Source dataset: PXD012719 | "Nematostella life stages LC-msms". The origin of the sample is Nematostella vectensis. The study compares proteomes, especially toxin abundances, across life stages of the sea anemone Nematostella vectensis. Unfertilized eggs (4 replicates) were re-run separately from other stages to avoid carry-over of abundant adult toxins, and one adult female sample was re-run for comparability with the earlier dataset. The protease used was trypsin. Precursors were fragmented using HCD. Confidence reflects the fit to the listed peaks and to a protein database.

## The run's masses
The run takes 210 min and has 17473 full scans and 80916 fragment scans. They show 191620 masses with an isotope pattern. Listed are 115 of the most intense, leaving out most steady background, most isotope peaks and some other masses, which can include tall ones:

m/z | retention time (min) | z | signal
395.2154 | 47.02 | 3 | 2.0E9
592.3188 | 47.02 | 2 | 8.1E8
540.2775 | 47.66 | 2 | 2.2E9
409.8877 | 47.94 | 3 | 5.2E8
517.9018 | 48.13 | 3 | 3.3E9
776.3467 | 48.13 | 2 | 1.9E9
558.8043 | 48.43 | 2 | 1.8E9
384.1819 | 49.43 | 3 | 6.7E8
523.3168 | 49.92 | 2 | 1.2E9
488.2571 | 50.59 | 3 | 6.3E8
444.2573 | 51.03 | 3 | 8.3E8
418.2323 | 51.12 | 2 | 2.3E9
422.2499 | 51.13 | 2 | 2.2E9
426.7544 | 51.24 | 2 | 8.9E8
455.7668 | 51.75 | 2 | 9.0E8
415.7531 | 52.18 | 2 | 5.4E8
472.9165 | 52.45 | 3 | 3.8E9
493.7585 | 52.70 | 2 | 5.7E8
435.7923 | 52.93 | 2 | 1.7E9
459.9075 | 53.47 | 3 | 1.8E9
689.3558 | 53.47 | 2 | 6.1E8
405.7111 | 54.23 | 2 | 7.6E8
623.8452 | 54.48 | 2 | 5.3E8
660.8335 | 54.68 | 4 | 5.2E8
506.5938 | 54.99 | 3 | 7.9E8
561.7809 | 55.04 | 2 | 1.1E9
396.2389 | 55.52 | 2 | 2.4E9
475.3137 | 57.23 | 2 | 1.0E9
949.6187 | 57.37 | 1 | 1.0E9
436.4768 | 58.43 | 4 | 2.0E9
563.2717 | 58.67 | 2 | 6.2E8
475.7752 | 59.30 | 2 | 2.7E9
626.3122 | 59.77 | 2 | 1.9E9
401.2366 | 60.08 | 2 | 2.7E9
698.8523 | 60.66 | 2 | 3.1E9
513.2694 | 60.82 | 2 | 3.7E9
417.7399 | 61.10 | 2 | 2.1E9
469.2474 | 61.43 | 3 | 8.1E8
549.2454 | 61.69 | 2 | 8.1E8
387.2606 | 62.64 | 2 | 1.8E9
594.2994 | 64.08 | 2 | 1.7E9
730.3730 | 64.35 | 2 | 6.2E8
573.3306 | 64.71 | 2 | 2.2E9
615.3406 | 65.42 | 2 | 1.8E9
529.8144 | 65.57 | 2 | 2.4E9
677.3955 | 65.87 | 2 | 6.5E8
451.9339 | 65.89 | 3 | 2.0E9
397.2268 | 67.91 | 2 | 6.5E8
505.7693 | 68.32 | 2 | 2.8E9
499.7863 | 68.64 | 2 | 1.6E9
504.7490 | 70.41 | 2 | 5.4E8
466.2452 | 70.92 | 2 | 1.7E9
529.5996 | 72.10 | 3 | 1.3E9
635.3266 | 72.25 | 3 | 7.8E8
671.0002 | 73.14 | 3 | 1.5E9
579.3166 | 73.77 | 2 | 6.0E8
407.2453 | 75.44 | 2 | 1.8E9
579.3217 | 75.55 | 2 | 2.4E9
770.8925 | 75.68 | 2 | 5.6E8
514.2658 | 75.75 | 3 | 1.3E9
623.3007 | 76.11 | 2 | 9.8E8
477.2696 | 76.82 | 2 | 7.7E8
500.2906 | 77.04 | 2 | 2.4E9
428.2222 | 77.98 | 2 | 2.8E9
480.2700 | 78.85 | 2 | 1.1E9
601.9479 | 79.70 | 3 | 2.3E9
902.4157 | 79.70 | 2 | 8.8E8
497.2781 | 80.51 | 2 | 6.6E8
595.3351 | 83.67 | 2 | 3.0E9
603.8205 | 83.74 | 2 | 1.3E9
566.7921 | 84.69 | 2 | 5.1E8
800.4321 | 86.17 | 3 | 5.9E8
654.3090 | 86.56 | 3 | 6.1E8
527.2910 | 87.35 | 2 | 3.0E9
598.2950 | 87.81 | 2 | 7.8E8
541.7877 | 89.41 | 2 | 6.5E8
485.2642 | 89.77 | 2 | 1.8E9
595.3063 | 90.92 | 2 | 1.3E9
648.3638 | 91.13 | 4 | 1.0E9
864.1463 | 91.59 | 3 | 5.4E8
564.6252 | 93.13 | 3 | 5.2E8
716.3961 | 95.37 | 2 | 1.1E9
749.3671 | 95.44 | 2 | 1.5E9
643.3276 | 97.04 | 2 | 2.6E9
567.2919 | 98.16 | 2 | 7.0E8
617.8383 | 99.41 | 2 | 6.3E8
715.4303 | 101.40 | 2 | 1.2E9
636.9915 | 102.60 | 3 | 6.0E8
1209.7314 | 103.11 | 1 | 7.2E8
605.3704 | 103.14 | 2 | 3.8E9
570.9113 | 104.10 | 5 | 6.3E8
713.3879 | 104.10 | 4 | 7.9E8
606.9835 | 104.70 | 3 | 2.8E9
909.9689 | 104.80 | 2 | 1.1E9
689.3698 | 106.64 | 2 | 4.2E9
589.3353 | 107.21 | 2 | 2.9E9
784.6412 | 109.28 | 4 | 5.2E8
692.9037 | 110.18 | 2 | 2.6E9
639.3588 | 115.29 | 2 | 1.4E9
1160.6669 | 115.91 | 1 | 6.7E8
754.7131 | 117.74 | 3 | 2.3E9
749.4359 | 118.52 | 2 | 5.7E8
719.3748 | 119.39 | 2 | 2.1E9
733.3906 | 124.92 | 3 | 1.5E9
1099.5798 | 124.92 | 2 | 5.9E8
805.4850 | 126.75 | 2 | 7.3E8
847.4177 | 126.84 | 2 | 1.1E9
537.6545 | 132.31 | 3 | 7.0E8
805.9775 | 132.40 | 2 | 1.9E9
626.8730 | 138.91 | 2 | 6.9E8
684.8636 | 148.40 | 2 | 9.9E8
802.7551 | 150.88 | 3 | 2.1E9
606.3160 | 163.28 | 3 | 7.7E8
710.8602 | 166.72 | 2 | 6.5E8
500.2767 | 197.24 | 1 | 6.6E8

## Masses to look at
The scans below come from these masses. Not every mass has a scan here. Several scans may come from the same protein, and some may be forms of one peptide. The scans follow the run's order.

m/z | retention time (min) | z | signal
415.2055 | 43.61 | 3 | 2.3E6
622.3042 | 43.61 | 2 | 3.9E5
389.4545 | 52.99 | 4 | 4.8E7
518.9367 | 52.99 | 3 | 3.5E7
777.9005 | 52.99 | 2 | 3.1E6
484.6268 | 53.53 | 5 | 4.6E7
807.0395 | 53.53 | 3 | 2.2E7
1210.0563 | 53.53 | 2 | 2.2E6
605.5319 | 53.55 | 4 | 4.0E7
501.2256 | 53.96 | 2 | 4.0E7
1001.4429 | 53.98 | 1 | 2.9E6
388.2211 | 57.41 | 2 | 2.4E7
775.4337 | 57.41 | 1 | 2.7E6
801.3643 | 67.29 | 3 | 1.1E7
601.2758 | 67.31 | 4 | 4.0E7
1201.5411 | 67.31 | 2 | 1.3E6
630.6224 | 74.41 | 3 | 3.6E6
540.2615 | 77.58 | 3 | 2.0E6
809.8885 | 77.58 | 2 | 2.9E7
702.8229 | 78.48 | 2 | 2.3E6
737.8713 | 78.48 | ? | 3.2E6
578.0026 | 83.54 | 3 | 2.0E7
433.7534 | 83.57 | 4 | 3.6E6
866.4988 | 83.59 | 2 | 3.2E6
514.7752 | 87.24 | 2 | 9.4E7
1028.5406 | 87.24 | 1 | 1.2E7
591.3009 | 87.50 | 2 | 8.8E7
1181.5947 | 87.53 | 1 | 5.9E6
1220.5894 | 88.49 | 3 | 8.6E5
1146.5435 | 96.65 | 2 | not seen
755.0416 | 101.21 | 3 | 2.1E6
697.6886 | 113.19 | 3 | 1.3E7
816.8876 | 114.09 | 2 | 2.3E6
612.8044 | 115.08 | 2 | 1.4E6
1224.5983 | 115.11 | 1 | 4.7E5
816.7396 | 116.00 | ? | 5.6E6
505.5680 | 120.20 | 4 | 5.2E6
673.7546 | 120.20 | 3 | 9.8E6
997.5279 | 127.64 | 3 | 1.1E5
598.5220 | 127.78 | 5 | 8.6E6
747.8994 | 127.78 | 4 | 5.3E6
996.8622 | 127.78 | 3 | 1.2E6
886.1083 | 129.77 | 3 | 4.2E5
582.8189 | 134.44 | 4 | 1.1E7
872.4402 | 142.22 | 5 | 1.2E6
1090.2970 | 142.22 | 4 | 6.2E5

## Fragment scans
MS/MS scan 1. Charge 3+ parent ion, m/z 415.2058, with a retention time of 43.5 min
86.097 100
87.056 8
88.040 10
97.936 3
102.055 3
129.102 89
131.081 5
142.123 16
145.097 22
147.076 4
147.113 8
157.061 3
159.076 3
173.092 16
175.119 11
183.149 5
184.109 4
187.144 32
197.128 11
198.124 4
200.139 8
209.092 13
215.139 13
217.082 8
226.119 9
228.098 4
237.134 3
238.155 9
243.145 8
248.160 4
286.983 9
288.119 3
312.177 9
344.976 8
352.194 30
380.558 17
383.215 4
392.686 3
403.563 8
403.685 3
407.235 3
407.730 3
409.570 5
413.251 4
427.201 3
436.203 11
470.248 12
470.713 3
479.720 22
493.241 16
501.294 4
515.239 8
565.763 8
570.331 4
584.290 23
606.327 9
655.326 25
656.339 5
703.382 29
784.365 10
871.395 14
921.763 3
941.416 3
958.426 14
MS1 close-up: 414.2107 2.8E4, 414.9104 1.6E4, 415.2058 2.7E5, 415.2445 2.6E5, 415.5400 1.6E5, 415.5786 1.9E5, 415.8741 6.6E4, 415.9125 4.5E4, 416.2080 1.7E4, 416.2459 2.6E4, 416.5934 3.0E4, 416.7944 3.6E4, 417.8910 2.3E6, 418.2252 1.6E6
Call: ITASSEANSAHR
Conf.: confident, 99%
Runners-up: n/a
Source protein: Uncharacterized protein (NEMVEDRAFT_v1g247592, A7SV43)
What each peak is: 86.097 = immonium L/I | 187.144 = a2 | 655.326 = y6 | 584.290 = y5 | 479.720 = y9++ | 145.097 = int. TA-CO | 173.092 = int. TA | 958.426 = y9 | 871.395 = y8 | 215.139 = b2 | 470.248 = y4 | 436.203 = y8++ | 175.119 = y1 | 197.128 = b2-H2O | 784.365 = y7 | 312.177 = y2 | 515.239 = y10++ | 87.056 = immonium N | 217.082 = int. SE | 565.763 = y11++ | 131.081 = int. AS-CO | 383.215 = y3 | 392.686 = y7++ | 470.713 = y9-H2O++ | 427.201 = y8-H2O++ | 159.076 = int. AS | 102.055 = immonium E | 288.119 = int. SEA

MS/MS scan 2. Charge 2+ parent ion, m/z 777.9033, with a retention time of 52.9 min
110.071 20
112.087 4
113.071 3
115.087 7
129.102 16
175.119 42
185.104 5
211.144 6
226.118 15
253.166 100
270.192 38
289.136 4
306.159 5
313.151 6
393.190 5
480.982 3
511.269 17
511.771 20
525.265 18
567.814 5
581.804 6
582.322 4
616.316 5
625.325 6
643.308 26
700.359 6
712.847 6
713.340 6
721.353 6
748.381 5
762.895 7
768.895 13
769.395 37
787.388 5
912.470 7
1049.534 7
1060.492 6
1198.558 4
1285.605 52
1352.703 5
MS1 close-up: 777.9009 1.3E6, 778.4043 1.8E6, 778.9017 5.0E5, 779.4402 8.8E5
Call: IRPQSWSGHIAM(ox)R
Conf.: confident, 99%
Runners-up: n/a
Source protein: Uncharacterized protein (NEMVEDRAFT_v1g247592, A7SV43)
What each peak is: 253.166 = b2-NH3 | 1285.605 = y11 | 175.119 = y1 | 270.192 = b2 | 769.395 = parent-NH3++ | 643.308 = y11++ | 110.071 = immonium H | 525.265 = b9++ | 226.118 = int. PQ | 768.895 = parent-H2O++ | 912.470 = b8 | 1049.534 = b9 | 581.804 = b10++ | 712.847 = y12-NH3++ | 1060.492 = y9 | 721.353 = y12++ | 313.151 = int. PQS | 700.359 = y6 | 787.388 = y7 | 393.190 = y3 | 112.087 = immonium R-NH3

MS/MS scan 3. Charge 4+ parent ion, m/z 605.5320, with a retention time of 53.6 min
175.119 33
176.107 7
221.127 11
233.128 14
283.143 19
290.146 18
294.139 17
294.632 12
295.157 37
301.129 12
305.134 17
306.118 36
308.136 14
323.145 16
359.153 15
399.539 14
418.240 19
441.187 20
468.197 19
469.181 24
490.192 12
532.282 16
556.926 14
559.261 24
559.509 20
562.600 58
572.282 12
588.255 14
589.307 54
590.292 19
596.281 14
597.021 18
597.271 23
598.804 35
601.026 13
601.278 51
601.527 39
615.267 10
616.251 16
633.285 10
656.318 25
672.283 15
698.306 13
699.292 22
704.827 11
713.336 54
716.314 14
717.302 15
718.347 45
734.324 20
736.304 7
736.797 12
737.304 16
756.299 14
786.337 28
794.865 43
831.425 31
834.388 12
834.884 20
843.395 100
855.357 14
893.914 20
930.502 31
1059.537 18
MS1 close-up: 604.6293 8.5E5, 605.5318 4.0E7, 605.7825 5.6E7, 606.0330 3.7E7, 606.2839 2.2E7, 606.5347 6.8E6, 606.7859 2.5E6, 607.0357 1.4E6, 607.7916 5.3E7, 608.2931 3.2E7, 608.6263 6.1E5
Call: QGHYFTPYNDHEVLEGNKDR
Conf.: confident, 99%
Runners-up: n/a
Source protein: Uncharacterized protein (NEMVEDRAFT_v1g247592, A7SV43)
What each peak is: 843.395 = y14++ | 562.600 = y14+++ | 589.307 = y5 | 713.336 = y12++ | 601.278 = parent-NH3++++ | 718.347 = y6 | 794.865 = y13++ | 601.527 = parent-NH3++++ isotope | 295.157 = y5++ | 306.118 = b3-NH3 | 598.804 = y10++ | 175.119 = y1 | 930.502 = y8 | 831.425 = y7 | 786.337 = b13-NH3++ | 656.318 = y11++ | 559.261 = y18++++ | 469.181 = b4-NH3 | 559.509 = y18++++ isotope | 893.914 = y15++ | 834.884 = y14-NH3++ | 734.324 = b6 | 418.240 = y3 | 590.292 = y10-NH3++ | 468.197 = b4-H2O | 290.146 = y2 | 1059.537 = y9 | 305.134 = b3-H2O | 737.304 = b12-NH3++ isotope | 532.282 = y4 | 323.145 = b3 | 616.251 = b5-NH3 | 359.153 = b6-NH3++ | 717.302 = b6-NH3 | 672.283 = b11-NH3++ | 596.281 = y15+++ | 399.539 = y10+++ | 716.314 = b6-H2O | 308.136 = b5-H2O++ | 756.299 = int. PYNDHE | 601.026 = parent-H2O++++ | 490.192 = int. PYND | 736.797 = b12-NH3++ | 572.282 = y5-NH3 | 834.388 = y14-H2O++ | 301.129 = int. HY | 704.827 = y12-NH3++ | 615.267 = b5-H2O | 633.285 = b5 | 736.304 = b12-H2O++

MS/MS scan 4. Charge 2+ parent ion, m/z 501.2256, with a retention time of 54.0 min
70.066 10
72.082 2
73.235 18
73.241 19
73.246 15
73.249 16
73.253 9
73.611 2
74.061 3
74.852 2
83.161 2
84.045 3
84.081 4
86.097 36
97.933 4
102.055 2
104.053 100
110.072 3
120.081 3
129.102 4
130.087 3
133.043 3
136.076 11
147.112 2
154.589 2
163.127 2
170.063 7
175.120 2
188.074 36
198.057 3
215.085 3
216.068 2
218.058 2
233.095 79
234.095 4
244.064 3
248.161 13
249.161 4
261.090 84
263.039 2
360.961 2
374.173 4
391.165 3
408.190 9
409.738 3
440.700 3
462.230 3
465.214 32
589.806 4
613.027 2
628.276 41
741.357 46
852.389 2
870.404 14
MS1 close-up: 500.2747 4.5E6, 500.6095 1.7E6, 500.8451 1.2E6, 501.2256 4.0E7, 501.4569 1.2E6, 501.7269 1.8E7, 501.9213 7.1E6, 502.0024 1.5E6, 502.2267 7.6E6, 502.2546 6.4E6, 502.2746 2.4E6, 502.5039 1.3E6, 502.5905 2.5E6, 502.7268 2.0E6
Call: MELYGC(cam)TK
Conf.: confident, 99%
Runners-up: n/a
Source protein: Uncharacterized protein (NEMVEDRAFT_v1g247592, A7SV43)
What each peak is: 104.053 = immonium M | 261.090 = b2 | 233.095 = a2 | 741.357 = y6 | 628.276 = y5 | 86.097 = immonium L/I | 465.214 = y4 | 870.404 = y7 | 248.161 = y2 | 136.076 = immonium Y | 408.190 = y3 | 84.081 = immonium K-NH3 | 129.102 = y1-H2O | 374.173 = b3 | 391.165 = y3-NH3 | 74.061 = immonium T | 133.043 = immonium C(cam) | 130.087 = y1-NH3 | 84.045 = immonium E-H2O | 102.055 = immonium E | 852.389 = y7-H2O | 218.058 = int. GC(cam) | 147.112 = y1

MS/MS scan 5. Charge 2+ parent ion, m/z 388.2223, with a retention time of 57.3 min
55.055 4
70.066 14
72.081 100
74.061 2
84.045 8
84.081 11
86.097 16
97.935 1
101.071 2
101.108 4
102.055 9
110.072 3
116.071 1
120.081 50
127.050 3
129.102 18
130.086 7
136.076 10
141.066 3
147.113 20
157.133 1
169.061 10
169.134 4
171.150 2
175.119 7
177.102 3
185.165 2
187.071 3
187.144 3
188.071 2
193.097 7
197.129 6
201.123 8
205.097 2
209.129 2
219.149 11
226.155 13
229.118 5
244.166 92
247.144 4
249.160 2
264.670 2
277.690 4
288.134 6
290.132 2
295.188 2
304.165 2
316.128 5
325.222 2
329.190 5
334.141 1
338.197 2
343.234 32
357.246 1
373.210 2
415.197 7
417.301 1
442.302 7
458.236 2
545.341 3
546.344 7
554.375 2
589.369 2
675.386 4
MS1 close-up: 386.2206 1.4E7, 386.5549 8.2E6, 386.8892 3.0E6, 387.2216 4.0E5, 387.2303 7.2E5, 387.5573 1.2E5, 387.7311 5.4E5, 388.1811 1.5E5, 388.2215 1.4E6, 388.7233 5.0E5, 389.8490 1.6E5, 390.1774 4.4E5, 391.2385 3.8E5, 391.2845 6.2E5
Call: EGFVVPK
Conf.: confident, 99%
Runners-up: n/a
Source protein: Uncharacterized protein (NEMVEDRAFT_v1g247592, A7SV43)
What each peak is: 72.081 = immonium V | 244.166 = y2 | 120.081 = immonium F | 343.234 = y3 | 147.113 = y1 | 129.102 = y1-H2O | 70.066 = immonium P | 226.155 = y2-H2O | 219.149 = int. FV-CO | 84.081 = immonium K-NH3 | 169.061 = b2-H2O | 102.055 = a1 | 84.045 = immonium E-H2O | 442.302 = y4 | 415.197 = b4-H2O | 130.086 = y1-NH3 | 197.129 = int. VP | 316.128 = b3-H2O | 101.108 = immonium K | 247.144 = int. FV | 169.134 = int. VP-CO | 177.102 = int. GF-CO | 187.071 = b2 | 295.188 = y5++ | 205.097 = int. GF | 325.222 = y3-H2O | 589.369 = y5 | 304.165 = int. GFV | 334.141 = b3

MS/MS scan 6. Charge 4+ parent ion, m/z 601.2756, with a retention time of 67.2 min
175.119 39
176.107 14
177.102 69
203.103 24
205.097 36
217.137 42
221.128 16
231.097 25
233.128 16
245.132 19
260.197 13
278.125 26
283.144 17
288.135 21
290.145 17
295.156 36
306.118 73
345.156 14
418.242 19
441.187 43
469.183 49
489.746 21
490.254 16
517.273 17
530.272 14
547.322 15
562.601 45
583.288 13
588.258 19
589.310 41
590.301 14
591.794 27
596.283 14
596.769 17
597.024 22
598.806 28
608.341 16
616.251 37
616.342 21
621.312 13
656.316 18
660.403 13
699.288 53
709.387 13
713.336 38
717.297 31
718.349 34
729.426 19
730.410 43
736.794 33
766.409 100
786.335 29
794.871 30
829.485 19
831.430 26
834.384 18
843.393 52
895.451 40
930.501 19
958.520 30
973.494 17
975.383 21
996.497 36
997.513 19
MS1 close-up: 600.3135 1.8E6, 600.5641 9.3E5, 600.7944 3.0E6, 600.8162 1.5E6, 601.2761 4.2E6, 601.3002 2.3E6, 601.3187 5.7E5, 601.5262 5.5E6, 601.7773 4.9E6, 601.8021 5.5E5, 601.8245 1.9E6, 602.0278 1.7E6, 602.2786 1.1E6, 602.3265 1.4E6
Against scan 3, the neutral mass is about 17.03 Da lighter. The peaks in common include that scan's y8, y10++, y11++, y12++, y13++, y14++, y14+++ and y15+++. Moved by the same mass: scan 3's b3 to 306.118, b5 to 616.251, b6 to 717.297.
Call: (pyro)-QGHYFTPYNDHEVLEGNKDR
Conf.: confident, 99%
Runners-up: n/a
Source protein: Uncharacterized protein (NEMVEDRAFT_v1g247592, A7SV43)
What each peak is: 306.118 = b3 | 699.288 = b6-H2O | 843.393 = y14++ | 469.183 = b4 | 562.601 = y14+++ | 441.187 = a4 | 589.310 = y5 | 175.119 = y1 | 713.336 = y12++ | 616.251 = b5 | 295.156 = y5++ | 718.349 = y6 | 736.794 = b12++ | 717.297 = b6 | 794.871 = y13++ | 786.335 = b13++ | 598.806 = y10++ | 278.125 = a3 | 831.430 = y7 | 597.024 = parent-NH3++++ | 418.242 = y3 | 588.258 = a5 | 930.501 = y8 | 656.316 = y11++ | 834.384 = y14-H2O++ | 596.769 = parent-H2O++++ | 290.145 = y2 | 530.272 = y9++ | 596.283 = y15+++

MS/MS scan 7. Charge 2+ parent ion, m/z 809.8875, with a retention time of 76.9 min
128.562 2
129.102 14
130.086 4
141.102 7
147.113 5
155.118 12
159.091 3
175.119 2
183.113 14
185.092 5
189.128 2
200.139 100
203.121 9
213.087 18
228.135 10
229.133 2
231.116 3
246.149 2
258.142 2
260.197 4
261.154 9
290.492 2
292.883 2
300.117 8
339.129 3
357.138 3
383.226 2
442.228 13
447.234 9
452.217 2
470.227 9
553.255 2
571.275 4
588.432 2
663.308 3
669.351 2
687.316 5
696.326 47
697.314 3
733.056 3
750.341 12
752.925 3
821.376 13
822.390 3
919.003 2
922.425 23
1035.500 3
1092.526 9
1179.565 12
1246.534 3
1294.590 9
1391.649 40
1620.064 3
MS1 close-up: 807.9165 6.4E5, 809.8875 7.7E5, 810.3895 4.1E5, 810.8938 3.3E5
Call: NIPDSGLTASSEWNK
Conf.: confident, 99%
Runners-up: n/a
Source protein: Uncharacterized protein (NEMVEDRAFT_v1g247592, A7SV43)
What each peak is: 200.139 = a2 | 696.326 = y13++ | 1391.649 = y13 | 922.425 = y8 | 213.087 = int. PD | 129.102 = y1-H2O | 821.376 = y7 | 1179.565 = y11 | 750.341 = y6 | 228.135 = b2 | 261.154 = y2 | 447.234 = y3 | 1092.526 = y10 | 1294.590 = y12 | 470.227 = int. PDSGL | 300.117 = int. PDS | 687.316 = y13-H2O++ | 147.113 = y1 | 185.092 = int. PD-CO | 130.086 = y1-NH3 | 571.275 = int. PDSGLT | 1035.500 = y9 | 663.308 = y5 | 357.138 = int. PDSG | 159.091 = immonium W | 258.142 = int. SGL

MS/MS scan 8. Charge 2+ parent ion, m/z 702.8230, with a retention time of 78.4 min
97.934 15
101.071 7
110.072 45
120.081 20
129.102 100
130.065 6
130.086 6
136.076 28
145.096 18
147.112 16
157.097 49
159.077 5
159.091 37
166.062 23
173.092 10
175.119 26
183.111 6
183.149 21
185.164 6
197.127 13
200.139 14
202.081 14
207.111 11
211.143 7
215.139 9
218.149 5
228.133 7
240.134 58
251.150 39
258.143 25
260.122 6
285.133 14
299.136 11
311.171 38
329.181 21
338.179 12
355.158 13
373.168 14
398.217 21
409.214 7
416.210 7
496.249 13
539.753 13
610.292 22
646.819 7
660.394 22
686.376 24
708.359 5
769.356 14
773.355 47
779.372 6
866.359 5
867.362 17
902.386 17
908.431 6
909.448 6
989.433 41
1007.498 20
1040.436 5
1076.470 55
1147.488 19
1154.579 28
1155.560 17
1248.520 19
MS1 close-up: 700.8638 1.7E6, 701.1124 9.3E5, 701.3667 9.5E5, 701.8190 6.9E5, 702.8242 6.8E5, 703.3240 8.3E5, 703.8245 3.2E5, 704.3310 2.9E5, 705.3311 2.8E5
Call: (carb)-ITASSEYNSAYR
Conf.: fairly confident, 90%
Runners-up: n/a
Source protein: Uncharacterized protein (NEMVEDRAFT_v1g247592, A7SV43)
What each peak is: 129.102 = a1 | 240.134 = b2-H2O | 1076.470 = y9 | 157.097 = b1 | 773.355 = y6 | 989.433 = y8 | 311.171 = b3-H2O | 136.076 = immonium Y | 175.119 = y1 | 258.143 = b2 | 610.292 = y5 | 329.181 = b3 | 1147.488 = y10 | 1248.520 = y11 | 145.096 = int. TA-CO | 902.386 = y7 | 202.081 = int. NS | 496.249 = y4 | 338.179 = y2 | 173.092 = int. TA | 416.210 = b4 | 409.214 = y3 | 260.122 = int. TAS | 159.077 = int. AS

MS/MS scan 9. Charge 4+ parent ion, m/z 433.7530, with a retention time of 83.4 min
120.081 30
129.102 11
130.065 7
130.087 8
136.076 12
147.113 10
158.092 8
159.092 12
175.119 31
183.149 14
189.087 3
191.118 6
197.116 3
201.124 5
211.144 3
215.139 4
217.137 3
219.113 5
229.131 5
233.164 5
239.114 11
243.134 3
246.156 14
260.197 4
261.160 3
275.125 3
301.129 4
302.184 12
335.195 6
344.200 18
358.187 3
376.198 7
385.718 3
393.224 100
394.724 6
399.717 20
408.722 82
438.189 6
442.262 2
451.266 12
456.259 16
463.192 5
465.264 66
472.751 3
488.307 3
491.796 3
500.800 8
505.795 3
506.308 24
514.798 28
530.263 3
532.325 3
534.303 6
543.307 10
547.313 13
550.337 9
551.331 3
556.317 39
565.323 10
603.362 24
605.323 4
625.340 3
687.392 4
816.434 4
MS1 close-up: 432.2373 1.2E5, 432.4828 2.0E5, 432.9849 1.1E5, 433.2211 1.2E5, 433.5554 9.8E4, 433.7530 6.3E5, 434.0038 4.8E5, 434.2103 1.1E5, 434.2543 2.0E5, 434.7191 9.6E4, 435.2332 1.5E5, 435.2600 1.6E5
Call: HTVVLHELVTPIFAR
Conf.: confident, 99%
Runners-up: n/a
Source protein: Uncharacterized protein (NEMVEDRAFT_v1g247592, A7SV43)
What each peak is: 393.224 = y3 | 408.722 = b7++ | 465.264 = b8++ | 556.317 = b10-H2O++ | 175.119 = y1 | 120.081 = immonium F | 514.798 = b9++ | 603.362 = y5 | 506.308 = y4 | 399.717 = b7-H2O++ | 344.200 = b6++ | 456.259 = b8-H2O++ | 246.156 = y2 | 183.149 = int. PI-CO | 302.184 = y5++ | 239.114 = b2 | 565.323 = b10++ | 550.337 = b5 | 158.092 = y1-NH3 | 376.198 = y3-NH3 | 335.195 = b6-H2O++ | 191.118 = int. FA-CO | 229.131 = y2-NH3 | 233.164 = int. IF-CO | 219.113 = int. FA | 201.124 = int. TV | 687.392 = b6 | 215.139 = int. EL-CO | 816.434 = b7 | 505.795 = b9-H2O++ | 197.116 = y3++ | 243.134 = int. EL | 211.144 = int. PI | 261.160 = int. IF

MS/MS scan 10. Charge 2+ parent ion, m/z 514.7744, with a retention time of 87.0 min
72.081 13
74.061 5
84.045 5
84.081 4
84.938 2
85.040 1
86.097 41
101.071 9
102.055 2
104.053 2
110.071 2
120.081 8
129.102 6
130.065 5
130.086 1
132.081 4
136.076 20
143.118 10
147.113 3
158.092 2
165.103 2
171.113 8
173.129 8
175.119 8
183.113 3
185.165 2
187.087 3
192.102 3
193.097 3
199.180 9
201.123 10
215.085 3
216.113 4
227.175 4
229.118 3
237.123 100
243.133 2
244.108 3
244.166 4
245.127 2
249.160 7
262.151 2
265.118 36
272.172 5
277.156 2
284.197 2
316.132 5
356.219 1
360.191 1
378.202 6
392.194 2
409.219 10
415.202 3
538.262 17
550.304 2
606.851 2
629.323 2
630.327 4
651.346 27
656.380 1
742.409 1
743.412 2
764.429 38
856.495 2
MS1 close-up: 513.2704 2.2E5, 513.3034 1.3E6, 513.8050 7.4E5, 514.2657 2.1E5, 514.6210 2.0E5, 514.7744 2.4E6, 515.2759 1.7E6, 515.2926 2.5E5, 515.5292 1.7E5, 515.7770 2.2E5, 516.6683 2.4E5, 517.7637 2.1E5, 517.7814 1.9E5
Call: TYLLEFSR
Conf.: confident, 99%
Runners-up: n/a
Source protein: Uncharacterized protein (NEMVEDRAFT_v1g247592, A7SV43)
What each peak is: 237.123 = a2 | 86.097 = immonium L/I | 764.429 = y6 | 265.118 = b2 | 651.346 = y5 | 136.076 = immonium Y | 538.262 = y4 | 409.219 = y3 | 199.180 = int. LL-CO | 175.119 = y1 | 120.081 = immonium F | 249.160 = int. YL-CO | 378.202 = b3 | 74.061 = a1 | 84.045 = immonium E-H2O | 227.175 = int. LL | 277.156 = int. YL | 102.055 = immonium E | 262.151 = y2 | 245.127 = y2-NH3 | 158.092 = y1-NH3 | 392.194 = y3-NH3 | 243.133 = int. LE | 360.191 = b3-H2O | 356.219 = int. LLE

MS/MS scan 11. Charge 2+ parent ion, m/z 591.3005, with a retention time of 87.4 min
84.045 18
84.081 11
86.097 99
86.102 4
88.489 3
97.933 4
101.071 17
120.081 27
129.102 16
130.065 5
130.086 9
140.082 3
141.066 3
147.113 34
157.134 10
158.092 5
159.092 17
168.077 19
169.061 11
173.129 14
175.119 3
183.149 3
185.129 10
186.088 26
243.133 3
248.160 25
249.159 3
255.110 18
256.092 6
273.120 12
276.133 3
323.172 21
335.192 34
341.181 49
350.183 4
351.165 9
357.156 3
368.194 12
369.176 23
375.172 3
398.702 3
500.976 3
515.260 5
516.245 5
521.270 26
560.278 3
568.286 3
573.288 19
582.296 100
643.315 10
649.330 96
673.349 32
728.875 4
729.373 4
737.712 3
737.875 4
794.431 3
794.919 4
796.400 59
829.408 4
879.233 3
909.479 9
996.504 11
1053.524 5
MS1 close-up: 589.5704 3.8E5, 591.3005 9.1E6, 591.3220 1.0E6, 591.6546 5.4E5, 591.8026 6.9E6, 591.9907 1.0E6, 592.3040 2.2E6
Call: QGSLFGAWSTK
Conf.: confident, 99%
Runners-up: n/a
Source protein: Uncharacterized protein (NEMVEDRAFT_v1g247592, A7SV43)
What each peak is: 582.296 = parent-H2O++ | 86.097 = immonium L/I | 649.330 = y6 | 796.400 = y7 | 147.113 = y1 | 335.192 = y3 | 120.081 = immonium F | 186.088 = b2 | 521.270 = y4 | 248.160 = y2 | 369.176 = b4-NH3 | 168.077 = b2-H2O | 84.045 = immonium Q-NH3 | 255.110 = b3-H2O | 101.071 = a1 | 159.092 = immonium W | 129.102 = y1-H2O | 368.194 = b4-H2O | 273.120 = b3 | 996.504 = y9 | 84.081 = immonium K-NH3 | 169.061 = b2-NH3 | 643.315 = b7-H2O | 130.086 = y1-NH3 | 909.479 = y8 | 256.092 = b3-NH3 | 516.245 = b5-NH3 | 158.092 = a2 | 515.260 = b5-H2O | 1053.524 = y10 | 276.133 = int. FGA | 398.702 = y7++

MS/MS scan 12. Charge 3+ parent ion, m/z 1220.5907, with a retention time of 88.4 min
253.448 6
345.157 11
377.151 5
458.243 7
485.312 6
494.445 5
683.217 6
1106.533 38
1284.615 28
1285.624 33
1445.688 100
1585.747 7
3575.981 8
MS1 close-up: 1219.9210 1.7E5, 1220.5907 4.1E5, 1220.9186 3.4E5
Call: ENC(cam)TTALGLENKNIPDSGLTASSEWNKYFTAAR via the M+1 peak
Conf.: tentative, 55%
Runners-up: n/a
Source protein: Uncharacterized protein (NEMVEDRAFT_v1g247592, A7SV43), if the peptide is right
What each peak is: 1445.688 = b13 | 1285.624 = y10

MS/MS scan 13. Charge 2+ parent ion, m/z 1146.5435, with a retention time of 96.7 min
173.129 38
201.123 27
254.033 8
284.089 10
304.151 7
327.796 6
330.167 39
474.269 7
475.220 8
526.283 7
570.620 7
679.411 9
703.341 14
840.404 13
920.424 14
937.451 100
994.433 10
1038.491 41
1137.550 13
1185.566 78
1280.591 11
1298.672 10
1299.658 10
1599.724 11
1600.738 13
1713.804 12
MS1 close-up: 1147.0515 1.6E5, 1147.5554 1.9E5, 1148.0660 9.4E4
Call: SLEYSLDDAIFTPHNDVNNK
Conf.: confident, 99%
Runners-up: n/a
Source protein: Uncharacterized protein (NEMVEDRAFT_v1g247592, A7SV43)
What each peak is: 937.451 = y8 | 1185.566 = y10 | 1038.491 = y9 | 330.167 = b3 | 173.129 = a2 | 201.123 = b2 | 703.341 = y6 | 920.424 = y8-NH3 | 1137.550 = parent-H2O++ | 1600.738 = y14 isotope | 840.404 = y7 | 1599.724 = y14 | 1298.672 = y11 | 994.433 = b9 | 475.220 = b4-H2O | 474.269 = y4

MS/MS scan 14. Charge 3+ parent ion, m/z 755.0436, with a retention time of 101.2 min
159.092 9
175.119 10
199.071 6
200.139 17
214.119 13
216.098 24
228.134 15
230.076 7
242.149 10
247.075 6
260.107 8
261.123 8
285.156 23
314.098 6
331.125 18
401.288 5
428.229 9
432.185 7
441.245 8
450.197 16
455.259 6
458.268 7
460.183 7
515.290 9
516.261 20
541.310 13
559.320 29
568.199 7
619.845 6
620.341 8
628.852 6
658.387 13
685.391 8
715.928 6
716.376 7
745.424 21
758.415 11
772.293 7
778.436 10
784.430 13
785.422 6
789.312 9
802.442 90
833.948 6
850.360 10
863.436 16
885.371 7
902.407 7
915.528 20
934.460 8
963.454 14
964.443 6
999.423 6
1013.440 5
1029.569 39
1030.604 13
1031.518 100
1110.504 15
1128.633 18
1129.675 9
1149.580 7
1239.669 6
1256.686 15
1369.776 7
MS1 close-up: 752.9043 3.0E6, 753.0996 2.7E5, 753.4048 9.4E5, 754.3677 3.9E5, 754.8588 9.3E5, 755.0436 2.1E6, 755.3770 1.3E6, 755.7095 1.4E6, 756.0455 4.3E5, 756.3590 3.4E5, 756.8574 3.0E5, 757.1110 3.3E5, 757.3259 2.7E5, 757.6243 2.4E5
Call: TNDGSQWLQVNLGNITM(ox)VTR
Conf.: fairly confident, 90%
Runners-up: n/a
Source protein: Uncharacterized protein (NEMVEDRAFT_v1g247592, A7SV43)
What each peak is: 559.320 = y5-CH4SO | 216.098 = b2 | 331.125 = b3 | 175.119 = y1 | 159.092 = immonium W | 789.312 = b7 | 902.407 = b8 | 772.293 = b7-NH3 | 885.371 = b8-NH3 | 314.098 = b3-NH3 | 199.071 = b2-NH3 | 1013.440 = b9-NH3

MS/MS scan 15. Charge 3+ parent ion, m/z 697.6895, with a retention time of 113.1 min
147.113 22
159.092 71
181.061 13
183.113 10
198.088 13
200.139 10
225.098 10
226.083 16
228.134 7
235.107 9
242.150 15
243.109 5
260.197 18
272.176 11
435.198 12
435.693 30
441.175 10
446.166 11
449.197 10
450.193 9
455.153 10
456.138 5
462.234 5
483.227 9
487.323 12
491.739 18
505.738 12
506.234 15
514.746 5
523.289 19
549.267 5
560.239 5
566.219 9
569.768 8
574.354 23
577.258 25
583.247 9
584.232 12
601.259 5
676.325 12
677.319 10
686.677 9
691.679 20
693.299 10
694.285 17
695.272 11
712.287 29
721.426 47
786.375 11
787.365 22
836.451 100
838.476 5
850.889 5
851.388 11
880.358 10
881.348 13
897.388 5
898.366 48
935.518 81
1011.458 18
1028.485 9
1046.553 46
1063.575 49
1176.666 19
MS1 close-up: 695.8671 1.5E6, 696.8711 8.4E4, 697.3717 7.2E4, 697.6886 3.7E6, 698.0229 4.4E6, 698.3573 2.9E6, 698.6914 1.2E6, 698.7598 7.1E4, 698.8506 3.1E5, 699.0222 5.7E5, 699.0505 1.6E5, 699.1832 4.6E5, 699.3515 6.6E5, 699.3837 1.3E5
Call: QNDDKQWLQVDFSNIIK
Conf.: confident, 99%
Runners-up: n/a
Source protein: Uncharacterized protein (NEMVEDRAFT_v1g247592, A7SV43)
What each peak is: 836.451 = y7 | 935.518 = y8 | 159.092 = immonium W | 1063.575 = y9 | 898.366 = b7-NH3 | 721.426 = y6 | 1046.553 = y9-NH3 | 712.287 = b6-NH3 | 574.354 = y5 | 147.113 = y1 | 691.679 = parent-H2O+++ | 523.289 = y9-H2O++ | 1176.666 = y10 | 1011.458 = b8-NH3 | 260.197 = y2 | 226.083 = b2-NH3 | 242.150 = int. LQ | 506.234 = b8-NH3++ | 505.738 = b8-H2O++ | 584.232 = b5-NH3 | 487.323 = y4 | 851.388 = b14-NH3++ | 455.153 = b4-H2O | 200.139 = int. QV-CO | 449.197 = b7-H2O++ | 225.098 = b2-H2O | 583.247 = b5-H2O | 235.107 = int. FS | 1028.485 = b8 | 569.768 = b9-H2O++ | 228.134 = int. QV | 850.889 = b14-H2O++ | 601.259 = b5 | 897.388 = b7-H2O | 514.746 = b8++ | 462.234 = int. FSNI | 456.138 = b4-NH3 | 243.109 = b2

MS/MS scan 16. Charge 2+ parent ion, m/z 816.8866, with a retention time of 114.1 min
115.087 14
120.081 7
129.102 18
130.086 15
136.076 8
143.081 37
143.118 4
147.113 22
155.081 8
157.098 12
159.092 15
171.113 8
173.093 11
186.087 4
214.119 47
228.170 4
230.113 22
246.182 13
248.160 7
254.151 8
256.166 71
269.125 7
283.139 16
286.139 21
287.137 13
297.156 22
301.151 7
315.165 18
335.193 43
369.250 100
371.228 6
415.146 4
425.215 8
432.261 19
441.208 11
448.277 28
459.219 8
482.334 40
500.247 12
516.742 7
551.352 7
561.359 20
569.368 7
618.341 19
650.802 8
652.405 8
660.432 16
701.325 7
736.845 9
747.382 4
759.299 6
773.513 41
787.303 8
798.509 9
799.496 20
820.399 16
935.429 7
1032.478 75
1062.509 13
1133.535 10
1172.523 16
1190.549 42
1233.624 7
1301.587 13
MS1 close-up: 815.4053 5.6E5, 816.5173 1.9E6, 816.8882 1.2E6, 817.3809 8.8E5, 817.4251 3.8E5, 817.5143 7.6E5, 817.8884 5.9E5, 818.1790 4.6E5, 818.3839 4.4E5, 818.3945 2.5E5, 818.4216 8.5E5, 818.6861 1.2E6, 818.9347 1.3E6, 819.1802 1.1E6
Call: (carb)-VATQGTPDSDWWVK
Conf.: fairly confident, 90%
Runners-up: n/a
Source protein: Uncharacterized protein (NEMVEDRAFT_v1g247592, A7SV43)
What each peak is: 1032.478 = y8 | 214.119 = b2 | 1190.549 = y10 | 143.081 = b1 | 230.113 = int. TQ | 297.156 = b3-H2O | 147.113 = y1 | 618.341 = y4 | 432.261 = y3 | 315.165 = b3 | 129.102 = y1-H2O | 283.139 = int. ATQ-H2O | 820.399 = y6 | 159.092 = immonium W | 130.086 = y1-NH3 | 115.087 = a1 | 1301.587 = y11-NH3 | 246.182 = y2 | 287.137 = int. TQG | 500.247 = b5 | 173.093 = int. AT | 1133.535 = y9 | 736.845 = y13-H2O++ | 650.802 = y11-H2O++ | 425.215 = b4-H2O | 155.081 = int. AT-H2O | 787.303 = int. PDSDWW | 301.151 = int. ATQ | 516.742 = y8++ | 269.125 = int. TQG-H2O | 701.325 = y12-H2O++ | 935.429 = y7 | 186.087 = int. QG | 228.170 = y2-H2O | 415.146 = int. PDSD

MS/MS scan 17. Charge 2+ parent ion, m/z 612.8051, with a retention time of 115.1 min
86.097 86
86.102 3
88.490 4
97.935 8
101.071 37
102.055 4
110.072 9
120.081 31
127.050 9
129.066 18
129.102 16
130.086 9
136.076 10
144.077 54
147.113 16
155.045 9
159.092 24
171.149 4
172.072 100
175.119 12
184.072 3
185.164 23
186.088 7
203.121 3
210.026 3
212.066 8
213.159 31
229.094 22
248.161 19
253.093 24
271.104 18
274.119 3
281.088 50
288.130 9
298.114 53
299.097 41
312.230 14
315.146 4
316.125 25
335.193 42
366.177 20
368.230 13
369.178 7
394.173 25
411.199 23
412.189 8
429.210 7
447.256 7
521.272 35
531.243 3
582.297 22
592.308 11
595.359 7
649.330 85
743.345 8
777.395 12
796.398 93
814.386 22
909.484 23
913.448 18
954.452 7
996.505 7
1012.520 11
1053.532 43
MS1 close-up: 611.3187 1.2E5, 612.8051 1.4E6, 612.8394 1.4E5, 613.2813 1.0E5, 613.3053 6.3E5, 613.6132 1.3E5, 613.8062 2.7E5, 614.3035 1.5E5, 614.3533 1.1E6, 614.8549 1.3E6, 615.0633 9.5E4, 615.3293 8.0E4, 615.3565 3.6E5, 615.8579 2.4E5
Against scan 11, the neutral mass is about 43.01 Da heavier. Recurring here: scan 11's y1, y2, y3, y4, y6, y7, y8 and y10. Moved by the same mass: scan 11's b2 to 229.094, b3 to 316.125.
Call: (carb)-QGSLFGAWSTK
Conf.: fairly confident, 85%
Runners-up: n/a
Source protein: Uncharacterized protein (NEMVEDRAFT_v1g247592, A7SV43)
What each peak is: 172.072 = b1 | 796.398 = y7 | 86.097 = immonium L/I | 649.330 = y6 | 144.077 = a1 | 298.114 = b3-H2O | 1053.532 = y10 | 335.193 = y3 | 299.097 = b3-NH3 | 101.071 = immonium Q | 521.272 = y4 | 120.081 = immonium F | 316.125 = b3 | 159.092 = immonium W | 909.484 = y8 | 411.199 = b4-H2O | 229.094 = b2 | 248.161 = y2 | 129.066 = int. GA | 147.113 = y1 | 129.102 = y1-H2O | 592.308 = y5 | 288.130 = a3 | 130.086 = y1-NH3 | 212.066 = b2-NH3 | 429.210 = b4 | 315.146 = int. GAW | 274.119 = int. WS

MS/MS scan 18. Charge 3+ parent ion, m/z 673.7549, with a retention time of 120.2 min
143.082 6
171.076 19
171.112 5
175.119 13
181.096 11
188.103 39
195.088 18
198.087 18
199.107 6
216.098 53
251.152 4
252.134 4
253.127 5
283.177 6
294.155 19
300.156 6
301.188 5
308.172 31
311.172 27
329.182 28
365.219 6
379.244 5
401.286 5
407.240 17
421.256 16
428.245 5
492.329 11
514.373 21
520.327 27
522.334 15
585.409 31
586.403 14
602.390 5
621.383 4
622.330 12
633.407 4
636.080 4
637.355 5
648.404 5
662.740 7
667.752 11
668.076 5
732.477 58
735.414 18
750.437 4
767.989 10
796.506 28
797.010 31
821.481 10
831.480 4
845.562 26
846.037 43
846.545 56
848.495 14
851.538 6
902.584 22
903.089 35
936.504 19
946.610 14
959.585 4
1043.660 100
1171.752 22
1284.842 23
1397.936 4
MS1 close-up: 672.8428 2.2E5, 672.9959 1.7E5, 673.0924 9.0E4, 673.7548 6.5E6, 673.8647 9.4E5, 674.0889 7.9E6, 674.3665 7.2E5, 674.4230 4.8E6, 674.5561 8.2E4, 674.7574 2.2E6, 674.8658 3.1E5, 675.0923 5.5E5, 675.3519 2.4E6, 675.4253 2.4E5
Call: NTIVGHILKPTIFALLLR
Conf.: confident, 99%
Runners-up: n/a
Source protein: Uncharacterized protein (NEMVEDRAFT_v1g247592, A7SV43)
What each peak is: 1043.660 = y9 | 732.477 = y6 | 846.545 = y15++ isotope | 216.098 = b2 | 846.037 = y15++ | 188.103 = a2 | 903.089 = y16++ isotope | 585.409 = y5 | 308.172 = int. GHI | 797.010 = y14++ isotope | 329.182 = b3 | 796.506 = y14++ | 311.172 = b3-H2O | 845.562 = y7 | 1284.842 = y11 | 902.584 = y16++ | 1171.752 = y10 | 514.373 = y4 | 294.155 = int. VGH | 198.087 = b2-H2O | 195.088 = int. GH | 735.414 = b7 | 407.240 = int. IVGH | 421.256 = int. GHIL | 522.334 = y9++ | 946.610 = y8 | 848.495 = b8 | 175.119 = y1 | 622.330 = b6 | 181.096 = int. PT-H2O | 667.752 = parent-H2O+++ | 492.329 = int. HILK | 767.989 = y13++ | 199.107 = int. PT | 401.286 = y3 | 171.112 = int. PT-CO | 301.188 = a3 | 428.245 = b4 | 668.076 = parent-NH3+++ | 1397.936 = y12 | 251.152 = int. HI | 831.480 = b8-NH3

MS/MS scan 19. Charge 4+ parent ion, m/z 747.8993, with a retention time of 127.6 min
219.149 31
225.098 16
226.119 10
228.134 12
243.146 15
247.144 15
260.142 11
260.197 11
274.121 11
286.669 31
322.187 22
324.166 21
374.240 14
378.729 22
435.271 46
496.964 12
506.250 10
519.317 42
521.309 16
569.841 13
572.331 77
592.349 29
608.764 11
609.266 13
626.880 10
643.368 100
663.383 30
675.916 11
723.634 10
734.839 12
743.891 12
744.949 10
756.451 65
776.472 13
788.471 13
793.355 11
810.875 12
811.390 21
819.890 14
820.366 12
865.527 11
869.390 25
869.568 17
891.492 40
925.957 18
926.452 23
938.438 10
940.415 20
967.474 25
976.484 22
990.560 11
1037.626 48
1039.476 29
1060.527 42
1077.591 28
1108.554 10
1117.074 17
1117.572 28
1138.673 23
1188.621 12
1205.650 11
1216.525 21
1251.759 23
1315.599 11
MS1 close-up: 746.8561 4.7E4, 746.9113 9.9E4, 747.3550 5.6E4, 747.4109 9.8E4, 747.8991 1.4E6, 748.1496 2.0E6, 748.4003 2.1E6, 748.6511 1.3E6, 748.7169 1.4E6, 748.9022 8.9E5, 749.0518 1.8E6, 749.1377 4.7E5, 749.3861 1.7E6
Call: VFDGNKNYYDVVSHVITPAIIAHFIR
Conf.: confident, 99%
Runners-up: n/a
Source protein: Uncharacterized protein (NEMVEDRAFT_v1g247592, A7SV43)
What each peak is: 643.368 = y5 | 572.331 = y4 | 756.451 = y6 | 1037.626 = y9 | 435.271 = y3 | 1060.527 = b19++ | 519.317 = y9++ | 286.669 = y4++ | 219.149 = a2 | 1117.572 = b20++ isotope | 967.474 = b17-H2O++ | 1251.759 = y11 | 1138.673 = y10 | 926.452 = b16++ isotope | 976.484 = b17++ | 378.729 = y6++ | 322.187 = y5++ | 1216.525 = b10 | 324.166 = int. VSH | 925.957 = b16++ | 1117.074 = b20++ | 225.098 = int. SH | 243.146 = int. NK | 247.144 = b2 | 609.266 = b10++ isotope | 569.841 = y10++ | 810.875 = b14-H2O++ | 608.764 = b10++ | 675.916 = y12++ | 1315.599 = b11 | 938.438 = b8 | 1108.554 = b20-NH3++

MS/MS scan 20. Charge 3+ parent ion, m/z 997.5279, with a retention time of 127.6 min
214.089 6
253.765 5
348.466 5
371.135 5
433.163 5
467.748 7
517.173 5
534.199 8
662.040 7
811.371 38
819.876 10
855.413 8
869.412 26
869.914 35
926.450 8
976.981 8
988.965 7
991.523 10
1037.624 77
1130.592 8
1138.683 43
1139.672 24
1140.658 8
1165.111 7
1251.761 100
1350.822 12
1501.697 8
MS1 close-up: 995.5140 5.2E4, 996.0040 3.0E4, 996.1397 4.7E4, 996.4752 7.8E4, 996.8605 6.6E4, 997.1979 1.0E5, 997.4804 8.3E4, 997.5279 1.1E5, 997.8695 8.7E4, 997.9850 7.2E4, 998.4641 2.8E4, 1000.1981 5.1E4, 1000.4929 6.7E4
Call: VFDGNKNYYDVVSHVITPAIIAHFIR via the M+2 peak
Conf.: tentative, 40%
Runners-up: VFDGNKN(deam)YYDVVSHVITPAIIAHFIR via the M+1 peak (doubtful, 15%); VFDGN(deam)KNYYDVVSHVITPAIIAHFIR via the M+1 peak (doubtful, 5%)
Deamidation and a 13C precursor both add about 1 Da.
Source protein: Uncharacterized protein (NEMVEDRAFT_v1g247592, A7SV43), if the peptide is right
What each peak is (top candidate): 1251.761 = y11 | 1037.624 = y9 | 1138.683 = y10 | 811.371 = b14-NH3++ | 869.914 = b15++ isotope | 869.412 = b15++ | 1350.822 = y12 | 819.876 = b14++ | 1501.697 = b13 | 1165.111 = b21-NH3++

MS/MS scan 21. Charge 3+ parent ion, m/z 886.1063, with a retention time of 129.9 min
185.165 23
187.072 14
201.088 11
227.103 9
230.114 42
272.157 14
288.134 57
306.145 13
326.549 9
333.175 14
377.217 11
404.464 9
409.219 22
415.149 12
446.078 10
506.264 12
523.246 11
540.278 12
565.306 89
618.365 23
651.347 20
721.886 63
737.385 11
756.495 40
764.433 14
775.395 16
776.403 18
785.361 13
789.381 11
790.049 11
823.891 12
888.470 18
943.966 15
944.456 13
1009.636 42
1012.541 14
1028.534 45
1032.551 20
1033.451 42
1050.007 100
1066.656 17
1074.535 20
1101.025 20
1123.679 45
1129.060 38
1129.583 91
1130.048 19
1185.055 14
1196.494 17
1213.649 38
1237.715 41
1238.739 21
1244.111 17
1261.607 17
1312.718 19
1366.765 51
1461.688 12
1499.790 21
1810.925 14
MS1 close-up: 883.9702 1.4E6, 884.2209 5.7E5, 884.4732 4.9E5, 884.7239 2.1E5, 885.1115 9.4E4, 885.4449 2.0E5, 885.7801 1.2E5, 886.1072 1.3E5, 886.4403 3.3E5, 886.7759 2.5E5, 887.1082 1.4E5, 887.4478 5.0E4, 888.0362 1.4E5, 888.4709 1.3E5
Call: VATQGTPDSDWWVK(cam)TYLLEFSR
Conf.: tentative, 40%
Runners-up: n/a
Source protein: Uncharacterized protein (NEMVEDRAFT_v1g247592, A7SV43), if the peptide is right
What each peak is: 1050.007 = y16++ | 1028.534 = y8 | 1213.649 = y9 | 1129.060 = y18++ | 409.219 = y3 | 651.347 = y5 | 1312.718 = y10 | 943.966 = y14++ | 272.157 = b3 | 764.433 = y6 | 540.278 = b6-H2O | 506.264 = y8-NH3++

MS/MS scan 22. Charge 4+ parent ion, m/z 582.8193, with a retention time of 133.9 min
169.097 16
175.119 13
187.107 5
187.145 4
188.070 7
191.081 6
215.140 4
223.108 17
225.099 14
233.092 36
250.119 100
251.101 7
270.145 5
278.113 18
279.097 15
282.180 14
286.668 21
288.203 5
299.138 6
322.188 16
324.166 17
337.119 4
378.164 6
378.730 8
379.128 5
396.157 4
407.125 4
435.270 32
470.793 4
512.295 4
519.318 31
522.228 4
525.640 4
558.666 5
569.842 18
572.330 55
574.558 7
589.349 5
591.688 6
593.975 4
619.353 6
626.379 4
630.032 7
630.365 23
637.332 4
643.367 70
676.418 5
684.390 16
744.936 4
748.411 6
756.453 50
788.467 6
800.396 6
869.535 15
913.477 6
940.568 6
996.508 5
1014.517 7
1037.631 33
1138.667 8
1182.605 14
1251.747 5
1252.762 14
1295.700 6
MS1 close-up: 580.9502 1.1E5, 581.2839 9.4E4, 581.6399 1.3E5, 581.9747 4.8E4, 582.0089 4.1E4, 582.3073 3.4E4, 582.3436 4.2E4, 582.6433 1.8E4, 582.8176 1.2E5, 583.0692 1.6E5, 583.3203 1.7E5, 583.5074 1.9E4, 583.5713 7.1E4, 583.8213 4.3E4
Compared with scan 19, the neutral mass is about 660.32 Da lighter. Recurring here: that scan's y5++, y6, y6++, y9, y9++, y10, y10++ and y11. Moved by the same mass: scan 19's b8 to 278.113 (b2 here).
Call: NYYDVVSHVITPAIIAHFIR
Conf.: confident, 99%
Runners-up: n/a
Source protein: Uncharacterized protein (NEMVEDRAFT_v1g247592, A7SV43)
What each peak is: 250.119 = a2 | 643.367 = y5 | 572.330 = y4 | 756.453 = y6 | 1037.631 = y9 | 435.270 = y3 | 519.318 = y9++ | 286.668 = y4++ | 569.842 = y10++ | 278.113 = b2 | 324.166 = int. VSH | 684.390 = y18+++ | 169.097 = int. PA | 322.188 = y5++ | 869.535 = y7 | 279.097 = int. YD | 225.099 = int. SH | 282.180 = int. PAI | 175.119 = y1 | 1138.667 = y10 | 378.730 = y6++ | 251.101 = int. YD-CO | 630.032 = y17+++ | 378.164 = int. YDV | 591.688 = y16+++ | 940.568 = y8 | 1251.747 = y11 | 187.107 = int. VS | 558.666 = y15+++ | 270.145 = int. TPA | 288.203 = y2 | 525.640 = y14+++ | 626.379 = y11++ | 187.145 = int. IT-CO | 215.140 = int. IT | 470.793 = y8++

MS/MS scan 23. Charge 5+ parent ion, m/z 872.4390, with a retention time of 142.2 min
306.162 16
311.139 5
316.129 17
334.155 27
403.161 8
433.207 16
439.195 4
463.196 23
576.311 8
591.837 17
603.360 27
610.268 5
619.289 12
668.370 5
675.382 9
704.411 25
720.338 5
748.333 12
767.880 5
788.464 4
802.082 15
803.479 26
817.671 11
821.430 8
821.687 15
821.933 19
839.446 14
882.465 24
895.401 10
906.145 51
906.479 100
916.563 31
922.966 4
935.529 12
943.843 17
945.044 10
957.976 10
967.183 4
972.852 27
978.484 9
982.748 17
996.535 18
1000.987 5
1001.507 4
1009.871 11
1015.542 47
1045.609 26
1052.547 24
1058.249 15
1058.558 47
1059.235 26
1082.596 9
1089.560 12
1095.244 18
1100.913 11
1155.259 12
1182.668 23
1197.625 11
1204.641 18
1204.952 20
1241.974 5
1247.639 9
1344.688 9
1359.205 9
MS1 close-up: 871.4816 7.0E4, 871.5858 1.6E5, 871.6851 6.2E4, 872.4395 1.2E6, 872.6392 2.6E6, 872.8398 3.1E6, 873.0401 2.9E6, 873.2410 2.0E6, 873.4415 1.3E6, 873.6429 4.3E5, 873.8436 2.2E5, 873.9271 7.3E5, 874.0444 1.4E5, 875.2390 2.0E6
Call: DGIFWEFYQQGASIAELNGNDDRHTVVLHELVTPIFAR
Conf.: confident, 99%
Runners-up: n/a
Source protein: Uncharacterized protein (NEMVEDRAFT_v1g247592, A7SV43)
What each peak is: 906.479 = y24+++ isotope | 906.145 = y24+++ | 1015.542 = y28+++ | 916.563 = y8 | 972.852 = y26+++ | 603.360 = y5 | 334.155 = int. FW | 803.479 = y7 | 1045.609 = y9 | 704.411 = y6 | 882.465 = y23+++ | 463.196 = int. FWE | 1182.668 = y10 | 996.535 = y27+++ | 943.843 = y25+++ | 316.129 = int. WE | 591.837 = y10++ | 306.162 = int. FW-CO | 433.207 = b4 | 839.446 = y22+++ | 619.289 = b5 | 748.333 = b6 | 1155.259 = y31+++ | 1100.913 = y30+++ | 895.401 = b7 | 720.338 = a6 | 311.139 = int. FY | 610.268 = int. FWEF | 439.195 = int. FYQ

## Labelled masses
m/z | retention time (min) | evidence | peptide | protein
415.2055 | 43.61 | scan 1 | ITASSEANSAHR | Uncharacterized protein (A7SV43)
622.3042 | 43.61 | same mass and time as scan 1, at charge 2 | ITASSEANSAHR | Uncharacterized protein (A7SV43)
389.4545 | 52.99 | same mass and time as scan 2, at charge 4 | IRPQSWSGHIAM(ox)R | Uncharacterized protein (A7SV43)
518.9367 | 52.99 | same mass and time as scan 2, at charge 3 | IRPQSWSGHIAM(ox)R | Uncharacterized protein (A7SV43)
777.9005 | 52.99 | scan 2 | IRPQSWSGHIAM(ox)R | Uncharacterized protein (A7SV43)
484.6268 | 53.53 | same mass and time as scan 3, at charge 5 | QGHYFTPYNDHEVLEGNKDR | Uncharacterized protein (A7SV43)
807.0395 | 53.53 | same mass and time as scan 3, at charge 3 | QGHYFTPYNDHEVLEGNKDR | Uncharacterized protein (A7SV43)
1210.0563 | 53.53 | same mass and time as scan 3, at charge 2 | QGHYFTPYNDHEVLEGNKDR | Uncharacterized protein (A7SV43)
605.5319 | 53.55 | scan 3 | QGHYFTPYNDHEVLEGNKDR | Uncharacterized protein (A7SV43)
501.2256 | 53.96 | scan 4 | MELYGC(cam)TK | Uncharacterized protein (A7SV43)
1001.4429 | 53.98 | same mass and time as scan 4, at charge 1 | MELYGC(cam)TK | Uncharacterized protein (A7SV43)
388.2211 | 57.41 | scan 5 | EGFVVPK | Uncharacterized protein (A7SV43)
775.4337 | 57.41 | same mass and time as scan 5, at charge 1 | EGFVVPK | Uncharacterized protein (A7SV43)
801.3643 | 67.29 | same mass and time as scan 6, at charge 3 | (pyro)-QGHYFTPYNDHEVLEGNKDR | Uncharacterized protein (A7SV43)
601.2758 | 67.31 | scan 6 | (pyro)-QGHYFTPYNDHEVLEGNKDR | Uncharacterized protein (A7SV43)
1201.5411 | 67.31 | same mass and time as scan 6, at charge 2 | (pyro)-QGHYFTPYNDHEVLEGNKDR | Uncharacterized protein (A7SV43)
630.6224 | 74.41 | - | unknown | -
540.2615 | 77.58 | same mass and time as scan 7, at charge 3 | NIPDSGLTASSEWNK | Uncharacterized protein (A7SV43)
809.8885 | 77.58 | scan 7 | NIPDSGLTASSEWNK | Uncharacterized protein (A7SV43)
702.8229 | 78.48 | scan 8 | (carb)-ITASSEYNSAYR | Uncharacterized protein (A7SV43)
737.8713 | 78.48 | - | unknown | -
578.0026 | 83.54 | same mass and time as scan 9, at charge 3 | HTVVLHELVTPIFAR | Uncharacterized protein (A7SV43)
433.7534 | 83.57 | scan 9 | HTVVLHELVTPIFAR | Uncharacterized protein (A7SV43)
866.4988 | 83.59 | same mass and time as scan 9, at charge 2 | HTVVLHELVTPIFAR | Uncharacterized protein (A7SV43)
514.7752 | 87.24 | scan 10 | TYLLEFSR | Uncharacterized protein (A7SV43)
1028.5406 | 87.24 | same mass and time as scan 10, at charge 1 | TYLLEFSR | Uncharacterized protein (A7SV43)
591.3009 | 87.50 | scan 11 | QGSLFGAWSTK | Uncharacterized protein (A7SV43)
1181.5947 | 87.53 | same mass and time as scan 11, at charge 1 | QGSLFGAWSTK | Uncharacterized protein (A7SV43)
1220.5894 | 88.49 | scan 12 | ENC(cam)TTALGLENKNIPDSGLTASSEWNKYFTAAR via the M+1 peak (uncertain) | Uncharacterized protein (A7SV43), if the peptide is right
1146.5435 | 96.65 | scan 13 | SLEYSLDDAIFTPHNDVNNK | Uncharacterized protein (A7SV43)
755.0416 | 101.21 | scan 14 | TNDGSQWLQVNLGNITM(ox)VTR | Uncharacterized protein (A7SV43)
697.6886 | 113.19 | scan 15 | QNDDKQWLQVDFSNIIK | Uncharacterized protein (A7SV43)
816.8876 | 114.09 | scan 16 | (carb)-VATQGTPDSDWWVK | Uncharacterized protein (A7SV43)
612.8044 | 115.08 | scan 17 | (carb)-QGSLFGAWSTK | Uncharacterized protein (A7SV43)
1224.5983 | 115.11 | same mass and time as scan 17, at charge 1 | (carb)-QGSLFGAWSTK | Uncharacterized protein (A7SV43)
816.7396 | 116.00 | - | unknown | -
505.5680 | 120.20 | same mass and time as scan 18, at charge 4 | NTIVGHILKPTIFALLLR | Uncharacterized protein (A7SV43)
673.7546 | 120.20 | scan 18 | NTIVGHILKPTIFALLLR | Uncharacterized protein (A7SV43)
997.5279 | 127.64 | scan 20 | VFDGNKNYYDVVSHVITPAIIAHFIR via the M+2 peak (only a guess) | Uncharacterized protein (A7SV43), if the peptide is right
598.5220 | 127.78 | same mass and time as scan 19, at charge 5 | VFDGNKNYYDVVSHVITPAIIAHFIR | Uncharacterized protein (A7SV43)
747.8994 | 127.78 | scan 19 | VFDGNKNYYDVVSHVITPAIIAHFIR | Uncharacterized protein (A7SV43)
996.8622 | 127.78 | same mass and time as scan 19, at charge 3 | VFDGNKNYYDVVSHVITPAIIAHFIR | Uncharacterized protein (A7SV43)
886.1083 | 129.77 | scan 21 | VATQGTPDSDWWVK(cam)TYLLEFSR (only a guess) | Uncharacterized protein (A7SV43), if the peptide is right
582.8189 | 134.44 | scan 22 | NYYDVVSHVITPAIIAHFIR | Uncharacterized protein (A7SV43)
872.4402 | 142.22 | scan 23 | DGIFWEFYQQGASIAELNGNDDRHTVVLHELVTPIFAR | Uncharacterized protein (A7SV43)
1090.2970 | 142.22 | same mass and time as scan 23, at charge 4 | DGIFWEFYQQGASIAELNGNDDRHTVVLHELVTPIFAR | Uncharacterized protein (A7SV43)

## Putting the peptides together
- Scans 1, 2, 3, 4, 5, 6, 7, 8, 9, 10, 11, 13, 14, 15, 16, 17, 18, 19, 22 and 23: 18 peptides of Uncharacterized protein (NEMVEDRAFT_v1g247592, A7SV43). These scans cover residues 413-432, 435-473, 507-518, 540-556, 560-619, 643-649, 662-676, 690-720, 744-781, 795-802 and 823-834 of its 1323 residues. Scans 12, 20 and 21 may belong here too.